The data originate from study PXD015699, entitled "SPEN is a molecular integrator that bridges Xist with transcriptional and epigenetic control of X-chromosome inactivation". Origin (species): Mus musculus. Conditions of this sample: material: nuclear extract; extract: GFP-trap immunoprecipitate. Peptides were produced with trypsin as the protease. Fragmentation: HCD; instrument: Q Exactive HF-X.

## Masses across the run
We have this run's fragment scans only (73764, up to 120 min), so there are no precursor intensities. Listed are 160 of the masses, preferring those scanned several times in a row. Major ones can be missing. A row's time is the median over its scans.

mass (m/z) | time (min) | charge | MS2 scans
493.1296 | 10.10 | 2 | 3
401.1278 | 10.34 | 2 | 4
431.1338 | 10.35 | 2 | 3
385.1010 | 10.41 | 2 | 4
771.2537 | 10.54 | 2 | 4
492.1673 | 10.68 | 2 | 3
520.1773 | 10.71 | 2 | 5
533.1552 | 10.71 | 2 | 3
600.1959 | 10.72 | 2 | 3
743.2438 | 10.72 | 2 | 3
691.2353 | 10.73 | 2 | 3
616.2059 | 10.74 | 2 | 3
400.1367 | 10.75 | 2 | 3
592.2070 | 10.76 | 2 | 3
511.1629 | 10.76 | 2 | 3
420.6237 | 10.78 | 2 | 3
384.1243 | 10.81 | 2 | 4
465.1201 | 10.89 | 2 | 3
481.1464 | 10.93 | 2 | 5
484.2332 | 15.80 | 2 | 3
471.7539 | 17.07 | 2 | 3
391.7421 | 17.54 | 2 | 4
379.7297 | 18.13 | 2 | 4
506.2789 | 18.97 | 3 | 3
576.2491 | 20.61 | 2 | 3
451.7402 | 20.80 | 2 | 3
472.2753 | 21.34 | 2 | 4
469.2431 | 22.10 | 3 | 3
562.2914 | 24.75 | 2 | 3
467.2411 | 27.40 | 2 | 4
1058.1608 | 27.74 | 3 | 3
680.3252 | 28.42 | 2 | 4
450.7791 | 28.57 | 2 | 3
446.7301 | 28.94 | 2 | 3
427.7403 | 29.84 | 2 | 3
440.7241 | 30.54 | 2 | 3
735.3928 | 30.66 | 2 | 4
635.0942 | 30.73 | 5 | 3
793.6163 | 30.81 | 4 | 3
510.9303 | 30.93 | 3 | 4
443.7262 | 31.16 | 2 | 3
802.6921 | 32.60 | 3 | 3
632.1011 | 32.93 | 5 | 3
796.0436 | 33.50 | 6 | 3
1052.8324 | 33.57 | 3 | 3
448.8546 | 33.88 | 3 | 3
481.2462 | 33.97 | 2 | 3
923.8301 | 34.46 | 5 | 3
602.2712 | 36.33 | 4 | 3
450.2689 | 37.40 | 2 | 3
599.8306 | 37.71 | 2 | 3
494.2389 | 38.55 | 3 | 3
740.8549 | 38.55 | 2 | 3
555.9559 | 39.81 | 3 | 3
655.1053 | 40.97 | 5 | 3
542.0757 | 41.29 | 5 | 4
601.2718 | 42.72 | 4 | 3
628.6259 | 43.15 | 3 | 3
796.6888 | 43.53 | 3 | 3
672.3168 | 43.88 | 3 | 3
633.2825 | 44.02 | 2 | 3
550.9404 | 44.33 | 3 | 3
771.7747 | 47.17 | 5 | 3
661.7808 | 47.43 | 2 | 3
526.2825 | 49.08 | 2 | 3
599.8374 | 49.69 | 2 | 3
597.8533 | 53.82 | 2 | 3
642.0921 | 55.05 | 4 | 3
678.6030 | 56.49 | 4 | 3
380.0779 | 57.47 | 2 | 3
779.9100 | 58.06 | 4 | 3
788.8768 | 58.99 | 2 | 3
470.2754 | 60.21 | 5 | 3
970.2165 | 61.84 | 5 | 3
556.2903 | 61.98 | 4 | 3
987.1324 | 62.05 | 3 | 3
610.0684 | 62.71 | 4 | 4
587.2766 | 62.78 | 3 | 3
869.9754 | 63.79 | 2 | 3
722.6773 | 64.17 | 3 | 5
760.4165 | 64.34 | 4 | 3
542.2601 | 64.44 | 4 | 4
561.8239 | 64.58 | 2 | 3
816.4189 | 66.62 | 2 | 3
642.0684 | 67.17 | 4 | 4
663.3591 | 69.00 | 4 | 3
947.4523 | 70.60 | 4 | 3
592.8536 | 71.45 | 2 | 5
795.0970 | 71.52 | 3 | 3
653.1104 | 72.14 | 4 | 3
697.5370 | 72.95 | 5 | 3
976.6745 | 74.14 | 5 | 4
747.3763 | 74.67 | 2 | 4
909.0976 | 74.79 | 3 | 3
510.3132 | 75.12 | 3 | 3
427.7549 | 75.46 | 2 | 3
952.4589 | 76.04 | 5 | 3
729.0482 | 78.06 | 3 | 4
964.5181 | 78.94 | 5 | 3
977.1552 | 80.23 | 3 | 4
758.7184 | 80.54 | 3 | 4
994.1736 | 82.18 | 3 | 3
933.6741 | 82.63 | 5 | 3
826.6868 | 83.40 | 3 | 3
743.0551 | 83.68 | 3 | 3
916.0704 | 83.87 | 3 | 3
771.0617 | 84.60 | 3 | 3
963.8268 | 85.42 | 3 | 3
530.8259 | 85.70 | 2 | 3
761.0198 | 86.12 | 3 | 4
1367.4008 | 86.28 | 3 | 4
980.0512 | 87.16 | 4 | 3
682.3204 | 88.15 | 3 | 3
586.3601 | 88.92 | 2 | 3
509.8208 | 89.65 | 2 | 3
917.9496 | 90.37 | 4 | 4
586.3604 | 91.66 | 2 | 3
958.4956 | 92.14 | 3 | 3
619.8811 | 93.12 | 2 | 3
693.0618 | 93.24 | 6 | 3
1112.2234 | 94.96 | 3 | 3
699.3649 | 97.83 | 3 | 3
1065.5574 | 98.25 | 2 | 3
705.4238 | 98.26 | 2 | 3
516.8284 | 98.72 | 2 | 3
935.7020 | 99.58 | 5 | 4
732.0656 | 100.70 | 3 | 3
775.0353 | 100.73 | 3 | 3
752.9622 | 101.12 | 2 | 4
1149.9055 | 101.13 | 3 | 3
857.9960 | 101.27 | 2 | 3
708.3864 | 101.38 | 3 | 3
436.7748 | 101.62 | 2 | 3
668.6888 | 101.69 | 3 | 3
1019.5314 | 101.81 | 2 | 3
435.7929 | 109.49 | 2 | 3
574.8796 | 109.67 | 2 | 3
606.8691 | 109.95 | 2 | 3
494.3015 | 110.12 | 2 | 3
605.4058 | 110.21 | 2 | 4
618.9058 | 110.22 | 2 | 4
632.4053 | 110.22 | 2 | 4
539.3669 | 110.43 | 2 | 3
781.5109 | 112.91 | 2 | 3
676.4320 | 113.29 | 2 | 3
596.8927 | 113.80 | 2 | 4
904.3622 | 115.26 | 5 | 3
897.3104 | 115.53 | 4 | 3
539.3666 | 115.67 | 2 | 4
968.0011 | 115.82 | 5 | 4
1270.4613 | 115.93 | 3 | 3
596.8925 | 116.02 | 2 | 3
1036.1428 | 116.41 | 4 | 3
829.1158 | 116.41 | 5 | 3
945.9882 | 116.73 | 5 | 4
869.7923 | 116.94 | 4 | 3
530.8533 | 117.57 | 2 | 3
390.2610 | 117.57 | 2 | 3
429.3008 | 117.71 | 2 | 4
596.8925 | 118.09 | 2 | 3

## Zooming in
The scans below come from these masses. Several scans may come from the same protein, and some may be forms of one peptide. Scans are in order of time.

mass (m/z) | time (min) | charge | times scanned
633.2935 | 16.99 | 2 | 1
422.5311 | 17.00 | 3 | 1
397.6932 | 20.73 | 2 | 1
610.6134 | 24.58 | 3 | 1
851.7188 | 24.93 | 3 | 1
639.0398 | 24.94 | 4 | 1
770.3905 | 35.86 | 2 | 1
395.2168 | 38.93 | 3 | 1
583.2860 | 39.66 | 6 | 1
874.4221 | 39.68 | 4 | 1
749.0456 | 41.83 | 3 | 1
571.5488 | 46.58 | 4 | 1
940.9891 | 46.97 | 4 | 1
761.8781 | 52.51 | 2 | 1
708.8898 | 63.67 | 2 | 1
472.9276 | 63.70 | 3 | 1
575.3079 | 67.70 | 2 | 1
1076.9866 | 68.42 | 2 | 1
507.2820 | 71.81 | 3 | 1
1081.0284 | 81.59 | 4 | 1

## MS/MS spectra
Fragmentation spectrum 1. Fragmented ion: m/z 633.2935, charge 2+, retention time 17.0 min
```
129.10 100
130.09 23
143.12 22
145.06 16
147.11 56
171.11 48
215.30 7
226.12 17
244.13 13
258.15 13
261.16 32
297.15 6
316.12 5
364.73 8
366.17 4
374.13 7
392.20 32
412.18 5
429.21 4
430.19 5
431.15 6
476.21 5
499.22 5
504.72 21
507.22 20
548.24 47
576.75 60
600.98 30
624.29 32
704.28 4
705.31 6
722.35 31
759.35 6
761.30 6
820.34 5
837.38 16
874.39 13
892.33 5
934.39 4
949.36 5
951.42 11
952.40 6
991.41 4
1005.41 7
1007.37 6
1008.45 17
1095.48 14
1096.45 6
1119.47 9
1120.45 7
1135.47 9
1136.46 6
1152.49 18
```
Best match: LGSGNDSKDMNK (confident)
Protein: Inactive histone-lysine N-methyltransferase 2E (Kmt2e, Q3UG20)
Matched peaks:
y1-H2O+	129.10
y1-NH3+	130.09
a2+	143.12
internal GS	145.06
y1+	147.11
b2+	171.11
y2-NH3+	244.13
b3+	258.15
y2+	261.16
b4-H2O+	297.15
internal GSGN	316.12
internal SGND	374.13
y3+	392.20
b5-NH3+	412.18
b5+	429.21
y8++	476.21
y9++	504.72
y4+	507.22
y10++	548.24
y11++	576.75
parent-H2O++	624.29
y6+	722.35
y7+	837.38
b9+	874.39
y8+	951.42
y9-NH3+	991.41
y9+	1008.45
y10+	1095.48
b11+	1119.47
y11-NH3+	1135.47
y11+	1152.49

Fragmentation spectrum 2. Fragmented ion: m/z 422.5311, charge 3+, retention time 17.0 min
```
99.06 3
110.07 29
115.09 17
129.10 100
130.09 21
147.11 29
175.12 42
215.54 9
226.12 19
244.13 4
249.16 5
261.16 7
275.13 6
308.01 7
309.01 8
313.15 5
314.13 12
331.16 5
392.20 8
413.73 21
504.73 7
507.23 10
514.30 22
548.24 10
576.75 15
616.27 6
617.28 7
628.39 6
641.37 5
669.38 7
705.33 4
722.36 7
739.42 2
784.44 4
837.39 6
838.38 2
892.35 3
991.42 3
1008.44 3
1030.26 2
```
The same neutral mass as scan 1, at another charge and at about the same time. The peaks in common include that scan's y3+, y4+, y6+, y7+, y9+, y9++, y10++ and y11++.
Best match: LGSGNDSKDMNK (confident)
Protein: Inactive histone-lysine N-methyltransferase 2E (Kmt2e, Q3UG20)
Matched peaks:
y1-H2O+	129.10
y1-NH3+	130.09
y1+	147.11
y2-NH3+	244.13
y2+	261.16
internal DSK-H2O	313.15
internal DSK	331.16
y3+	392.20
y9++	504.73
y4+	507.23
y10++	548.24
y11++	576.75
y6-NH3+	705.33
y6+	722.36
y7+	837.39
y9-NH3+	991.42
y9+	1008.44

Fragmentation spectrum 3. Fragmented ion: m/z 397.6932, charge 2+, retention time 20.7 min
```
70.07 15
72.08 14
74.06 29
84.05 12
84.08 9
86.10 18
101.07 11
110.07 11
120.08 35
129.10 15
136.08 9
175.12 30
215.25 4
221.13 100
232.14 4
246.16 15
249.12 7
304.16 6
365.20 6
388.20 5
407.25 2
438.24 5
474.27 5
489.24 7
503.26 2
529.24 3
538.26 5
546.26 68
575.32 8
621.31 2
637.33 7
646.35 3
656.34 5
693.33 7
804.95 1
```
Best match: TFGNEAR (confident)
Protein: Inactive histone-lysine N-methyltransferase 2E (Kmt2e, Q3UG20)
Matched peaks:
a1+	74.06
E-H2O immonium	84.05
F immonium	120.08
y1+	175.12
a2+	221.13
y2+	246.16
b2+	249.12
y4+	489.24
y5-NH3+	529.24
y5+	546.26
y6+	693.33

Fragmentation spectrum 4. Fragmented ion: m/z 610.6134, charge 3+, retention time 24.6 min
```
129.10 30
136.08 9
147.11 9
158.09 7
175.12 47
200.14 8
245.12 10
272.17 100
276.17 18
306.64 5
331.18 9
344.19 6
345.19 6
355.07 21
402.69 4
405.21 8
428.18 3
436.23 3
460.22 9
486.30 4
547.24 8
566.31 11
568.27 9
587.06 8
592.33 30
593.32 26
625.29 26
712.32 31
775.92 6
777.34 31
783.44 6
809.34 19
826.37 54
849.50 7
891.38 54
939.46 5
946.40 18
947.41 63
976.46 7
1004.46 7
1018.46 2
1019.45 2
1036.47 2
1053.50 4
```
Best match: RSSESTENINSGYETR (confident)
Protein: Inactive histone-lysine N-methyltransferase 2E (Kmt2e, Q3UG20)
Matched peaks:
Y immonium	136.08
y1-NH3+	158.09
y1+	175.12
y2+	276.17
y3+	405.21
b4+	460.22
b5+	547.24
y4+	568.27
y5+	625.29
y6+	712.32
b7+	777.34
y7-NH3+	809.34
y7+	826.37
b8+	891.38
y8+	939.46
a9+	976.46
b9+	1004.46
y9-NH3+	1036.47
y9+	1053.50

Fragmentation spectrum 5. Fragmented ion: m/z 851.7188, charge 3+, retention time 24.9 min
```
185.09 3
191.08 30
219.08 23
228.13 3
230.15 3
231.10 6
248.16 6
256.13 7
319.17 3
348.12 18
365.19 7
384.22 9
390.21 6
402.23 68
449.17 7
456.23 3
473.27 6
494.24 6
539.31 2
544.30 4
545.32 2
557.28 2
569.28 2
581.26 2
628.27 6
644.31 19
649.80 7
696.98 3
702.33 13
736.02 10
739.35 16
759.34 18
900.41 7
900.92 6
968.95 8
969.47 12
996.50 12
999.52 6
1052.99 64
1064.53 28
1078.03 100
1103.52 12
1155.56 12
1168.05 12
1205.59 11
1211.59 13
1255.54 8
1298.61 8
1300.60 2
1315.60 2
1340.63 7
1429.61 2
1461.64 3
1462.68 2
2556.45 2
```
Best match: SMETPAHDRTEPSNQLDSTHSGR (confident)
Protein: Inactive histone-lysine N-methyltransferase 2E (Kmt2e, Q3UG20)
Matched peaks:
a2+	191.08
b2+	219.08
y3+	319.17
b3+	348.12
b4+	449.17
y4+	456.23
y5+	557.28
b11++	628.27
y6+	644.31
y12++	649.80
y20+++	736.02
y7+	759.34
y16++	900.41
y17++	968.95
y19++	1052.99
y20++	1103.52
y21++	1168.05
b11+	1255.54
y12+	1298.61

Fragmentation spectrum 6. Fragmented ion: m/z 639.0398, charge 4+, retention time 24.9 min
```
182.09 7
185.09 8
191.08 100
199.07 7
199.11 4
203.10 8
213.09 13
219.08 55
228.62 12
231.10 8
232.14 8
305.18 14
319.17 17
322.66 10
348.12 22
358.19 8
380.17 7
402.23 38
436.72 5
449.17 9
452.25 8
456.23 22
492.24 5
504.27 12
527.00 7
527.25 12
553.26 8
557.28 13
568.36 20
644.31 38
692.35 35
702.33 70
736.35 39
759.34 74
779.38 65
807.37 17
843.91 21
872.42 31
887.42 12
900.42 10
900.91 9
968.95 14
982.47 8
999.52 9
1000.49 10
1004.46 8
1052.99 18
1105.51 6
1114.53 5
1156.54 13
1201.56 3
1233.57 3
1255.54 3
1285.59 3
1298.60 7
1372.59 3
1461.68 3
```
Same neutral mass as scan 5, at another charge and at about the same time. Recurring here: that scan's y4+, y5+, y6+, y7+, y12+, y16++, y17++ and y19++.
Best match: SMETPAHDRTEPSNQLDSTHSGR (confident)
Protein: Inactive histone-lysine N-methyltransferase 2E (Kmt2e, Q3UG20)
Matched peaks:
internal PS	185.09
a2+	191.08
internal TP	199.11
internal ET-CO	203.10
internal ET-H2O	213.09
b2+	219.08
y4++	228.62
internal ET	231.10
y2+	232.14
y3+	319.17
y6++	322.66
b3+	348.12
y7++	380.17
y8++	436.72
b4+	449.17
y4+	456.23
y9-NH3++	492.24
y5+	557.28
y6+	644.31
y19+++	702.33
y7+	759.34
y8+	872.42
y16++	900.42
y17++	968.95
y9-H2O+	982.47
y9+	1000.49
y18++	1004.46
y19++	1052.99
y10+	1114.53
y11+	1201.56
b11+	1255.54
y12+	1298.60
Likely interfering peptide: ALRVQQSSESSGNSRPQAEAAPGTK/4 at m/z 639.82, with y3+ 305.18, y4+ 402.23, b5+ 568.36, b9+ 999.52

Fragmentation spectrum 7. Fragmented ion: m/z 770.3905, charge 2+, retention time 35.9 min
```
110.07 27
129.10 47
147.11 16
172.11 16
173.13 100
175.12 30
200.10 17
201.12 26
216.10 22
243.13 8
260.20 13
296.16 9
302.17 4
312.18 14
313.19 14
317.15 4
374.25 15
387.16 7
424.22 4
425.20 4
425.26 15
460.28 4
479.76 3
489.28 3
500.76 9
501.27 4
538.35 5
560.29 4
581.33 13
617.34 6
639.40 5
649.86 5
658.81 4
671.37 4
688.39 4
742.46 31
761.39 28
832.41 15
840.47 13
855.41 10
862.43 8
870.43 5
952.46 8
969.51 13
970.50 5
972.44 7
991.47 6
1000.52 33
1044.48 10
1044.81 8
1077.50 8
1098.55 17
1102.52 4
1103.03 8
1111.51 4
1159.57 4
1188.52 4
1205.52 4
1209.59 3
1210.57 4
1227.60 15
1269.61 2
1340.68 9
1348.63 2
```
Best match: QALEEENSTILHR (confident)
Protein: Inactive histone-lysine N-methyltransferase 2E (Kmt2e, Q3UG20)
Matched peaks:
H immonium	110.07
a2+	172.11
y1+	175.12
b2+	200.10
b3-NH3+	296.16
internal STI	302.17
y2+	312.18
b3+	313.19
b4-H2O+	424.22
b4-NH3+	425.20
y3+	425.26
y4+	538.35
y5+	639.40
parent-H2O++	761.39
y7+	840.47
y8+	969.51
y9+	1098.55
y10-H2O+	1209.59
y10-NH3+	1210.57
y10+	1227.60
y11+	1340.68
b12-NH3+	1348.63

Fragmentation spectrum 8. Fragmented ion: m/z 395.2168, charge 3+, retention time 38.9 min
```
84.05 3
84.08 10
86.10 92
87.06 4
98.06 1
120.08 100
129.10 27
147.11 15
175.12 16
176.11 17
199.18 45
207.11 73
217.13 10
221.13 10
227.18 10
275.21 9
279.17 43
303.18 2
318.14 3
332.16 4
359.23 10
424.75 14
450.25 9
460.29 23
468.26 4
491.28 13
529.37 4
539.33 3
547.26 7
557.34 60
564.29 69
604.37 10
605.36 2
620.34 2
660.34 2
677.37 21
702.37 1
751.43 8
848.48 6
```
Best match: FTSPFLSEKK (confident)
Protein: Inactive histone-lysine N-methyltransferase 2E (Kmt2e, Q3UG20)
Matched peaks:
E-H2O immonium	84.05
K-NH3 immonium	84.08
L/I immonium	86.10
F immonium	120.08
y1-H2O+	129.10
y1+	147.11
a2+	221.13
y2+	275.21
b3-H2O+	318.14
internal SPF	332.16
y7++	424.75
y8++	468.26
y4+	491.28
y5+	604.37
y6+	751.43
y7+	848.48

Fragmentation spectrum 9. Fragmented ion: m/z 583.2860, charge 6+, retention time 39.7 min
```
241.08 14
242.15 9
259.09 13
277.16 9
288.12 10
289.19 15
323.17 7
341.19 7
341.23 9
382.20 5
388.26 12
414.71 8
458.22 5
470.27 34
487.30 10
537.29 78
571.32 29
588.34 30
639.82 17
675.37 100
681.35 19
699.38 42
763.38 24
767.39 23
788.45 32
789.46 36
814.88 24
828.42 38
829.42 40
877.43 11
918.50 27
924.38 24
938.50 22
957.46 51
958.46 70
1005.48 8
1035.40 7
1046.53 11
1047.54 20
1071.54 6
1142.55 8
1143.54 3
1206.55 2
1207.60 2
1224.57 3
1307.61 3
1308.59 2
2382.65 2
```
Best match: ILTKPDSHWEATATVSEADNSVHQNPEPQHR (fairly confident)
Protein: Inactive histone-lysine N-methyltransferase 2E (Kmt2e, Q3UG20)
Matched peaks:
internal SEA	288.12
y6++	382.20
y4+	537.29
b11++	639.82
b12-H2O++	681.35
y6+	763.38
b14-H2O++	767.39
y14++	814.88
y7+	877.43
y8+	1005.48
y9+	1142.55
b10+	1207.60

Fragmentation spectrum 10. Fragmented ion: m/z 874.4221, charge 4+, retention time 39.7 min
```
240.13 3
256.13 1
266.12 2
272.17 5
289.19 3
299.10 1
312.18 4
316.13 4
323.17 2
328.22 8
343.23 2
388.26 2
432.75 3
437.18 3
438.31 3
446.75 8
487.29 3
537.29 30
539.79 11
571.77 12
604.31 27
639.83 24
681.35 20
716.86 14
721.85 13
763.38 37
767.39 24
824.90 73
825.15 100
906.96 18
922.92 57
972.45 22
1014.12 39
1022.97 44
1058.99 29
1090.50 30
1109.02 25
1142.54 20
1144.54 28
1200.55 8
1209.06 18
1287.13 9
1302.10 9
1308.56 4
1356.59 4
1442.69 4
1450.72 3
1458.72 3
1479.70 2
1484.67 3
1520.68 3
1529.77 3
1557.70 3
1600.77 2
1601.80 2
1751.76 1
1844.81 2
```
Same neutral mass as scan 9, at another charge and at about the same time. The peaks in common include scan 9's b11++, y4+, y6+ and y9+.
Best match: ILTKPDSHWEATATVSEADNSVHQNPEPQHR (fairly confident)
Protein: Inactive histone-lysine N-methyltransferase 2E (Kmt2e, Q3UG20)
Matched peaks:
internal HQ	266.12
y2+	312.18
internal WE	316.13
b3+	328.22
internal LTK	343.23
internal PDSH	437.18
b4-H2O+	438.31
b8++	446.75
y4+	537.29
b9++	539.79
y9++	571.77
b10++	604.31
b11++	639.83
b12-H2O++	681.35
b13-H2O++	716.86
y12++	721.85
y6+	763.38
b14-H2O++	767.39
y16++	922.92
y17++	972.45
y18++	1022.97
y20++	1109.02
y9+	1142.54
y21++	1144.54
y22-NH3++	1200.55
y22++	1209.06
y23++	1302.10
y12+	1442.69
b13+	1450.72
b27++	1479.70
y16+	1844.81

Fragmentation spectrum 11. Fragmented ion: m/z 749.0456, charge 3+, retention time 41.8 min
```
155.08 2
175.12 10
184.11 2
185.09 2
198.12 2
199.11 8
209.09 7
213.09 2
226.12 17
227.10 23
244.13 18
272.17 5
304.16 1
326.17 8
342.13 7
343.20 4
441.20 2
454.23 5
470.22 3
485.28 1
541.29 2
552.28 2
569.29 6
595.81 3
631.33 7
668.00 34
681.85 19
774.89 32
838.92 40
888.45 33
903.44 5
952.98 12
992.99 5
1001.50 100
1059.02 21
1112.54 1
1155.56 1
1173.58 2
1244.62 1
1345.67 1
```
Best match: KDPEVQWTASTSVEQVRER (confident)
Protein: Inactive histone-lysine N-methyltransferase 2E (Kmt2e, Q3UG20)
Matched peaks:
y1+	175.12
internal DP-CO	185.09
internal DP	213.09
b2-H2O+	226.12
b2-NH3+	227.10
b2+	244.13
y2+	304.16
internal PEV	326.17
internal DPE	342.13
internal PEVQ	454.23
b4+	470.22
a5+	541.29
b5+	569.29
y10++	595.81
y11++	631.33
y17+++	668.00
y12++	681.85
y13++	774.89
y14++	838.92
y15++	888.45
y16++	952.98
y17-NH3++	992.99
y17++	1001.50
y18++	1059.02
y10-NH3+	1173.58
y11-NH3+	1244.62
y12-NH3+	1345.67

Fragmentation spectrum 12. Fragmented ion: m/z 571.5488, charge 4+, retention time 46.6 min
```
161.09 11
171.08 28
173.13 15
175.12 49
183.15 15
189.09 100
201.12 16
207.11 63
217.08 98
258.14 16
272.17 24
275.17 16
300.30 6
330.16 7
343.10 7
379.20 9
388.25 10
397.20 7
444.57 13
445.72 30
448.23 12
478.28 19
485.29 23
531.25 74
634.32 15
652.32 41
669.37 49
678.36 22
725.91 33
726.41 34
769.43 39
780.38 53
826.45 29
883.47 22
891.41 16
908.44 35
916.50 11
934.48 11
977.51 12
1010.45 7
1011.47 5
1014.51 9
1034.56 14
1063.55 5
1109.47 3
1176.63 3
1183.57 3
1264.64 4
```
Best match: SELSTNNSLFRPPVESHIQK (confident)
Protein: Inactive histone-lysine N-methyltransferase 2E (Kmt2e, Q3UG20)
Matched peaks:
a2+	189.09
b2+	217.08
y2-NH3+	258.14
y2+	275.17
b3+	330.16
y11++	669.37
y12++	725.91
y12++ M+1	726.41
y13++	769.43
y14++	826.45
y15++	883.47
y17++	977.51
y9+	1034.56

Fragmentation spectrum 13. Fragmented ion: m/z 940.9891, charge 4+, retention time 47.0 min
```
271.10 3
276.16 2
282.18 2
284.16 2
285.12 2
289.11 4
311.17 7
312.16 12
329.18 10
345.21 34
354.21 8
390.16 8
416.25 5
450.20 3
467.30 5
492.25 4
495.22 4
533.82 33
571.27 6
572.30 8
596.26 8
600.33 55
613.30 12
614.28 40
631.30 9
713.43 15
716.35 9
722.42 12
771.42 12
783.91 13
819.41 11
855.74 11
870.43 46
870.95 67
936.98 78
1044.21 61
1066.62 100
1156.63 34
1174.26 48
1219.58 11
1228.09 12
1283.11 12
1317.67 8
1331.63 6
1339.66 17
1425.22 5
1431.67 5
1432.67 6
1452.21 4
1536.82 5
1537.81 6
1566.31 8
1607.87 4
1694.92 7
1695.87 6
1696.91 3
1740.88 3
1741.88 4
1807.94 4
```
Best match: QLSSNTPALSQNHAPQAHALSANDQLPQKLPSAPTK (fairly confident)
Protein: Inactive histone-lysine N-methyltransferase 2E (Kmt2e, Q3UG20)
Matched peaks:
internal SSN-H2O	271.10
internal PAL	282.18
internal SSN	289.11
b3-H2O+	311.17
b3-NH3+	312.16
b3+	329.18
y3+	345.21
internal PQK	354.21
internal SSNT	390.16
y4+	416.25
internal LPQK	467.30
y10++	533.82
y6+	600.33
b6-H2O+	613.30
b6-NH3+	614.28
b6+	631.30
y7+	713.43
b14-H2O++	716.35
y22+++	771.42
y30+++	1044.21
y10+	1066.62
y22++	1156.63
b25-NH3++	1283.11
y25++	1317.67
b26-NH3++	1339.66
y27++	1425.22
b14-H2O+	1431.67
b14-NH3+	1432.67
b28-NH3++	1452.21
y14+	1536.82
y14+ M+1	1537.81
y15+	1607.87
y16+	1694.92
b35++	1807.94

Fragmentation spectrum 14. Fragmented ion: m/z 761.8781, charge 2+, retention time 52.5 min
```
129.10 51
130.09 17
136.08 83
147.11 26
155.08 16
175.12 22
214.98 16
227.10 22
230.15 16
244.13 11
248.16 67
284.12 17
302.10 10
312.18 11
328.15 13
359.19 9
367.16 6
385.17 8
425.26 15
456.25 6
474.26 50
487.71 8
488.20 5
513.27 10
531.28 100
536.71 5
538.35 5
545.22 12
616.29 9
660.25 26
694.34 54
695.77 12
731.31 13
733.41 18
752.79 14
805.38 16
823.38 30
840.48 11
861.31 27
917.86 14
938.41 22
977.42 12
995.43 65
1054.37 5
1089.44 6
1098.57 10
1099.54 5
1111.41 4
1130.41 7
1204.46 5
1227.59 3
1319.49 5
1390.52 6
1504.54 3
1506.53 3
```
Against scan 7, the neutral mass is about 17.02 Da lighter. The peaks in common include scan 7's y1+, y2+, y3+, y4+, y7+, y9+ and y10+.
Best match: [Gln->pyro-Glu]-QALEEENSTILHR (fairly confident)
Protein: Inactive histone-lysine N-methyltransferase 2E (Kmt2e, Q3UG20)
Matched peaks:
a2+	155.08
y1+	175.12
y2+	312.18
y3+	425.26
y4+	538.35
y7+	840.48
y9+	1098.57
y10+	1227.59

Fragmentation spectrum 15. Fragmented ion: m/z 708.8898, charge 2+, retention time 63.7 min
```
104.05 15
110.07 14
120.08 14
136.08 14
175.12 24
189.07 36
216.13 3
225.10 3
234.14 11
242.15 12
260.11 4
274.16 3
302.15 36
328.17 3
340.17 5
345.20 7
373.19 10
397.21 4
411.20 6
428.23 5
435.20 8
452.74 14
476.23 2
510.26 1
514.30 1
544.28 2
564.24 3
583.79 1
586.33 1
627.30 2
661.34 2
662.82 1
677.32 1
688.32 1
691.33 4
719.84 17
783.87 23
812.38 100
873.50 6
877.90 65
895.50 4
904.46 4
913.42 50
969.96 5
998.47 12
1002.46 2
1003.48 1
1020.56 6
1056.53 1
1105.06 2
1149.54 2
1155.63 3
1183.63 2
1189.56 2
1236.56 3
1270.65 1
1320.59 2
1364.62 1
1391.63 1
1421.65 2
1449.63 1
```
Best match: RPYPFVLFYSK (fairly confident)
Protein: Inactive histone-lysine N-methyltransferase 2E (Kmt2e, Q3UG20)
Matched peaks:
F immonium	120.08
Y immonium	136.08
y2-H2O+	216.13
y2+	234.14
y3+	397.21
y4+	544.28
b5+	661.34
b7+	873.50
b8+	1020.56
a9+	1155.63
b9+	1183.63
b10+	1270.65
Likely interfering peptide: MGLAMGGAGGASFDRAIEMER/3 at m/z 709.66, with y1+ 175.12, b2+ 189.07, b3+ 302.15, b4+ 373.19, y3+ 435.20, y4+ 564.24, y5+ 677.32

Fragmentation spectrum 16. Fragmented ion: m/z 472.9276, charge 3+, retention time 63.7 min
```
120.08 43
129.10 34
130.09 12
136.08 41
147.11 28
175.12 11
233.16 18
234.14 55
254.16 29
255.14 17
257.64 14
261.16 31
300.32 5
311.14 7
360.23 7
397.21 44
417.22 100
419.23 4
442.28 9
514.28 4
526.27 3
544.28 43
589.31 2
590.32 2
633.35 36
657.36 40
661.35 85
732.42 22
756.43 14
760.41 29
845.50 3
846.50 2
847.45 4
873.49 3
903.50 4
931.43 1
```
Same neutral mass as scan 15, in a different charge state and at about the same time. Recurring here: that scan's b5+, b7+, y2+, y3+ and y4+.
Best match: RPYPFVLFYSK (confident)
Protein: Inactive histone-lysine N-methyltransferase 2E (Kmt2e, Q3UG20)
Matched peaks:
F immonium	120.08
y1-H2O+	129.10
y1-NH3+	130.09
Y immonium	136.08
y1+	147.11
internal LF-CO	233.16
y2+	234.14
b2+	254.16
b4++	257.64
internal LF	261.16
internal FY	311.14
internal FVL	360.23
y3+	397.21
b3+	417.22
b4+	514.28
y4-H2O+	526.27
y4+	544.28
a5+	633.35
y5+	657.36
b5+	661.35
a6+	732.42
y6+	756.43
b6+	760.41
a7+	845.50
b7+	873.49
y7+	903.50

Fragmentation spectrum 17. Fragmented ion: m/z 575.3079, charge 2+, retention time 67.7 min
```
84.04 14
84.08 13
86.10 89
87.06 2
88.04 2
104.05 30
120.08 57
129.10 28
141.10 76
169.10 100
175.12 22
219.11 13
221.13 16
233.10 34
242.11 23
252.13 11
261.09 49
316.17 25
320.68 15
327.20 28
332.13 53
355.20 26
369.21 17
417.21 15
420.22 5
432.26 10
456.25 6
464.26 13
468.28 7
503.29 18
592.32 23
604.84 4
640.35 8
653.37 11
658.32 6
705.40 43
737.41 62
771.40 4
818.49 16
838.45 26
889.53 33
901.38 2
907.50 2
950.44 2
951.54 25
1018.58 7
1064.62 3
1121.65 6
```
Best match: MEAILQAFAR (confident)
Protein: Inactive histone-lysine N-methyltransferase 2E (Kmt2e, Q3UG20)
Matched peaks:
E-H2O immonium	84.04
L/I immonium	86.10
M immonium	104.05
F immonium	120.08
y1+	175.12
internal AF	219.11
a2+	233.10
b2+	261.09
b3+	332.13
y4+	464.26
y5+	592.32
y6+	705.40
y7+	818.49
y8+	889.53
y9+	1018.58

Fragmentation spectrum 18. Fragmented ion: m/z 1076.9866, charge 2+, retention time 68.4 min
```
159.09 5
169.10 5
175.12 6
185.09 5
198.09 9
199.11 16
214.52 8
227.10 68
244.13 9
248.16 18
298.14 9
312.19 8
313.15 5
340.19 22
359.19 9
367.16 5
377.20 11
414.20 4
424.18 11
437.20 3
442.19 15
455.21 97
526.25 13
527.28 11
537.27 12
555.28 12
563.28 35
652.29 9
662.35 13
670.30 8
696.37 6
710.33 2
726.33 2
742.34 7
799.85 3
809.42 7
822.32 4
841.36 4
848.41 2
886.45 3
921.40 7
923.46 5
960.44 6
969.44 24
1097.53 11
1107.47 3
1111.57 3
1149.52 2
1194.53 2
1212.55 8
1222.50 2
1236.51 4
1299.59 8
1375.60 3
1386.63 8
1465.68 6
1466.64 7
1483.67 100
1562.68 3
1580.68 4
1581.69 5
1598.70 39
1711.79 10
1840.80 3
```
Best match: GSAPEIDPSSDSSNFVWETK (confident)
Protein: Inactive histone-lysine N-methyltransferase 2E (Kmt2e, Q3UG20)
Matched peaks:
W immonium	159.09
internal AP	169.10
internal PS	185.09
b3-H2O+	198.09
internal PE-CO	199.11
internal PE	227.10
y2+	248.16
internal APE	298.14
b4+	313.15
internal PEI	340.19
y3-H2O+	359.19
y3+	377.20
a5+	414.20
b5-H2O+	424.18
b5+	442.19
internal PEID	455.21
b6-H2O+	537.27
b6+	555.28
y4+	563.28
b7-H2O+	652.29
y5+	662.35
b7+	670.30
y13++	742.34
y14++	799.85
y6+	809.42
y7+	923.46
y17-H2O++	960.44
y17++	969.44
y9+	1097.53
y10+	1212.55
y11+	1299.59
y12+	1386.63
y13-NH3+	1466.64
y13+	1483.67
y14-H2O+	1580.68
y14-H2O+ M+1	1581.69
y14+	1598.70
y15+	1711.79

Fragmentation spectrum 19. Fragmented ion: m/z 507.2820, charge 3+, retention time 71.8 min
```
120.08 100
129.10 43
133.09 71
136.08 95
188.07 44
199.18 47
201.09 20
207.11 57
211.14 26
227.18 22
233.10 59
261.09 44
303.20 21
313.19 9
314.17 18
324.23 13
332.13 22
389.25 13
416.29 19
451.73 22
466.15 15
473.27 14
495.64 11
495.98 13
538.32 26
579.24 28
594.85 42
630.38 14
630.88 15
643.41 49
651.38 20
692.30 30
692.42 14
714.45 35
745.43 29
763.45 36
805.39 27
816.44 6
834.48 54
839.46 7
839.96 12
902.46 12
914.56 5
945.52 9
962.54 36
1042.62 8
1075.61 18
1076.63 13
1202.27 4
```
Relative to scan 17, the neutral mass is about 370.22 Da heavier. Recurring here: that scan's b2+ and b3+. Shifted by that mass: scan 17's y4+ to 834.48 (y7+ here), y5+ to 962.54 (y8+ here), y6+ to 1075.61 (y9+ here).
Best match: MEAILQAFARLEK (confident)
Protein: Inactive histone-lysine N-methyltransferase 2E (Kmt2e, Q3UG20)
Matched peaks:
F immonium	120.08
y1-H2O+	129.10
a2+	233.10
b2+	261.09
internal LQA	313.19
internal EAI	314.17
b3+	332.13
y8-NH3++	473.27
y9++	538.32
y11++	630.38
y11++ M+1	630.88
y6-H2O+	745.43
y6+	763.45
y7+	834.48
y8-NH3+	945.52
y8+	962.54
y9+	1075.61

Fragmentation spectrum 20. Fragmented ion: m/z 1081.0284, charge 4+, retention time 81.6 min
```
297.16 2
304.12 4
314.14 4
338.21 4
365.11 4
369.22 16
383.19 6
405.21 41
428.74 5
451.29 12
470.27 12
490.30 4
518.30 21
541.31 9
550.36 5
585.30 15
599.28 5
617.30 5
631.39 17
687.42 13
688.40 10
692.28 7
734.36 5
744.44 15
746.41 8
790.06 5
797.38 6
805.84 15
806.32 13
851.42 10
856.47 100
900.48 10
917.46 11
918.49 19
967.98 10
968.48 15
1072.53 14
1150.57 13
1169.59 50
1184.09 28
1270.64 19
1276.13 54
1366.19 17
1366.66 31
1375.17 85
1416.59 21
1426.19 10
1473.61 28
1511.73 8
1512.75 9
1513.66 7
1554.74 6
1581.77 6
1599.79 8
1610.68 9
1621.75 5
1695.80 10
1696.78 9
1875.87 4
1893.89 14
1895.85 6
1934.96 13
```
Best match: LYQLLDTAYSESSTPTPSPYATPTHTDITPTDPAFATPPR (fairly confident)
Protein: Inactive histone-lysine N-methyltransferase 2E (Kmt2e, Q3UG20)
Matched peaks:
internal SES	304.12
internal PTD	314.14
y3+	369.22
internal PTPS	383.19
b3+	405.21
y8++	428.74
y4+	470.27
a4+	490.30
b4+	518.30
y5+	541.31
y11++	585.30
internal PSPYAT	617.30
b5+	631.39
b6+	746.41
y8+	856.47
b8-H2O+	900.48
b8+	918.49
y18++	967.98
y18++ M+1	968.48
y10+	1072.53
b10-H2O+	1150.57
y11+	1169.59
y22++	1184.09
y12+	1270.64
y24++	1276.13
b12-H2O+	1366.66
y26++	1375.17
y29++	1512.75
b14-H2O+	1554.74
y15+	1599.79
y36-NH3++	1893.89
y18+	1934.96

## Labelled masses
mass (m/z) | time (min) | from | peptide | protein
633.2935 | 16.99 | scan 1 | LGSGNDSKDMNK | Kmt2e
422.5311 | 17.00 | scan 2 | LGSGNDSKDMNK | Kmt2e
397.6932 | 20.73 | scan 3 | TFGNEAR | Kmt2e
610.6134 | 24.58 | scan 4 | RSSESTENINSGYETR | Kmt2e
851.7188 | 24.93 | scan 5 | SMETPAHDRTEPSNQLDSTHSGR | Kmt2e
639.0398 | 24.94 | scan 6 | SMETPAHDRTEPSNQLDSTHSGR | Kmt2e
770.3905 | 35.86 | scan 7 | QALEEENSTILHR | Kmt2e
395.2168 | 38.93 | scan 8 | FTSPFLSEKK | Kmt2e
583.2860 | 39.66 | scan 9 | ILTKPDSHWEATATVSEADNSVHQNPEPQHR | Kmt2e
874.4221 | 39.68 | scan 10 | ILTKPDSHWEATATVSEADNSVHQNPEPQHR | Kmt2e
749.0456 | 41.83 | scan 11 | KDPEVQWTASTSVEQVRER | Kmt2e
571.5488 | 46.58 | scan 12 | SELSTNNSLFRPPVESHIQK | Kmt2e
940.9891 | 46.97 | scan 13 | QLSSNTPALSQNHAPQAHALSANDQLPQKLPSAPTK | Kmt2e
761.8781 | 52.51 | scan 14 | [Gln->pyro-Glu]-QALEEENSTILHR | Kmt2e
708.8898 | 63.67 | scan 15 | RPYPFVLFYSK | Kmt2e
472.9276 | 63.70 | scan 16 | RPYPFVLFYSK | Kmt2e
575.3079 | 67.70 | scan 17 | MEAILQAFAR | Kmt2e
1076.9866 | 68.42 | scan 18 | GSAPEIDPSSDSSNFVWETK | Kmt2e
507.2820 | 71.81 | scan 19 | MEAILQAFARLEK | Kmt2e
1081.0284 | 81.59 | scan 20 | LYQLLDTAYSESSTPTPSPYATPTHTDITPTDPAFATPPR | Kmt2e

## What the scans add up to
- Scans 1, 2, 3, 4, 5, 6, 7, 8, 9, 10, 11, 12, 13, 14, 15, 16, 17, 18, 19 and 20: 15 peptides of Inactive histone-lysine N-methyltransferase 2E (Kmt2e, Q3UG20). These scans cover residues 257-276, 307-338, 377-387, 399-405, 473-488, 581-593, 793-802, 822-834, 876-915, 1038-1060, 1255-1273 and 1377-1443 of its 1868 residues.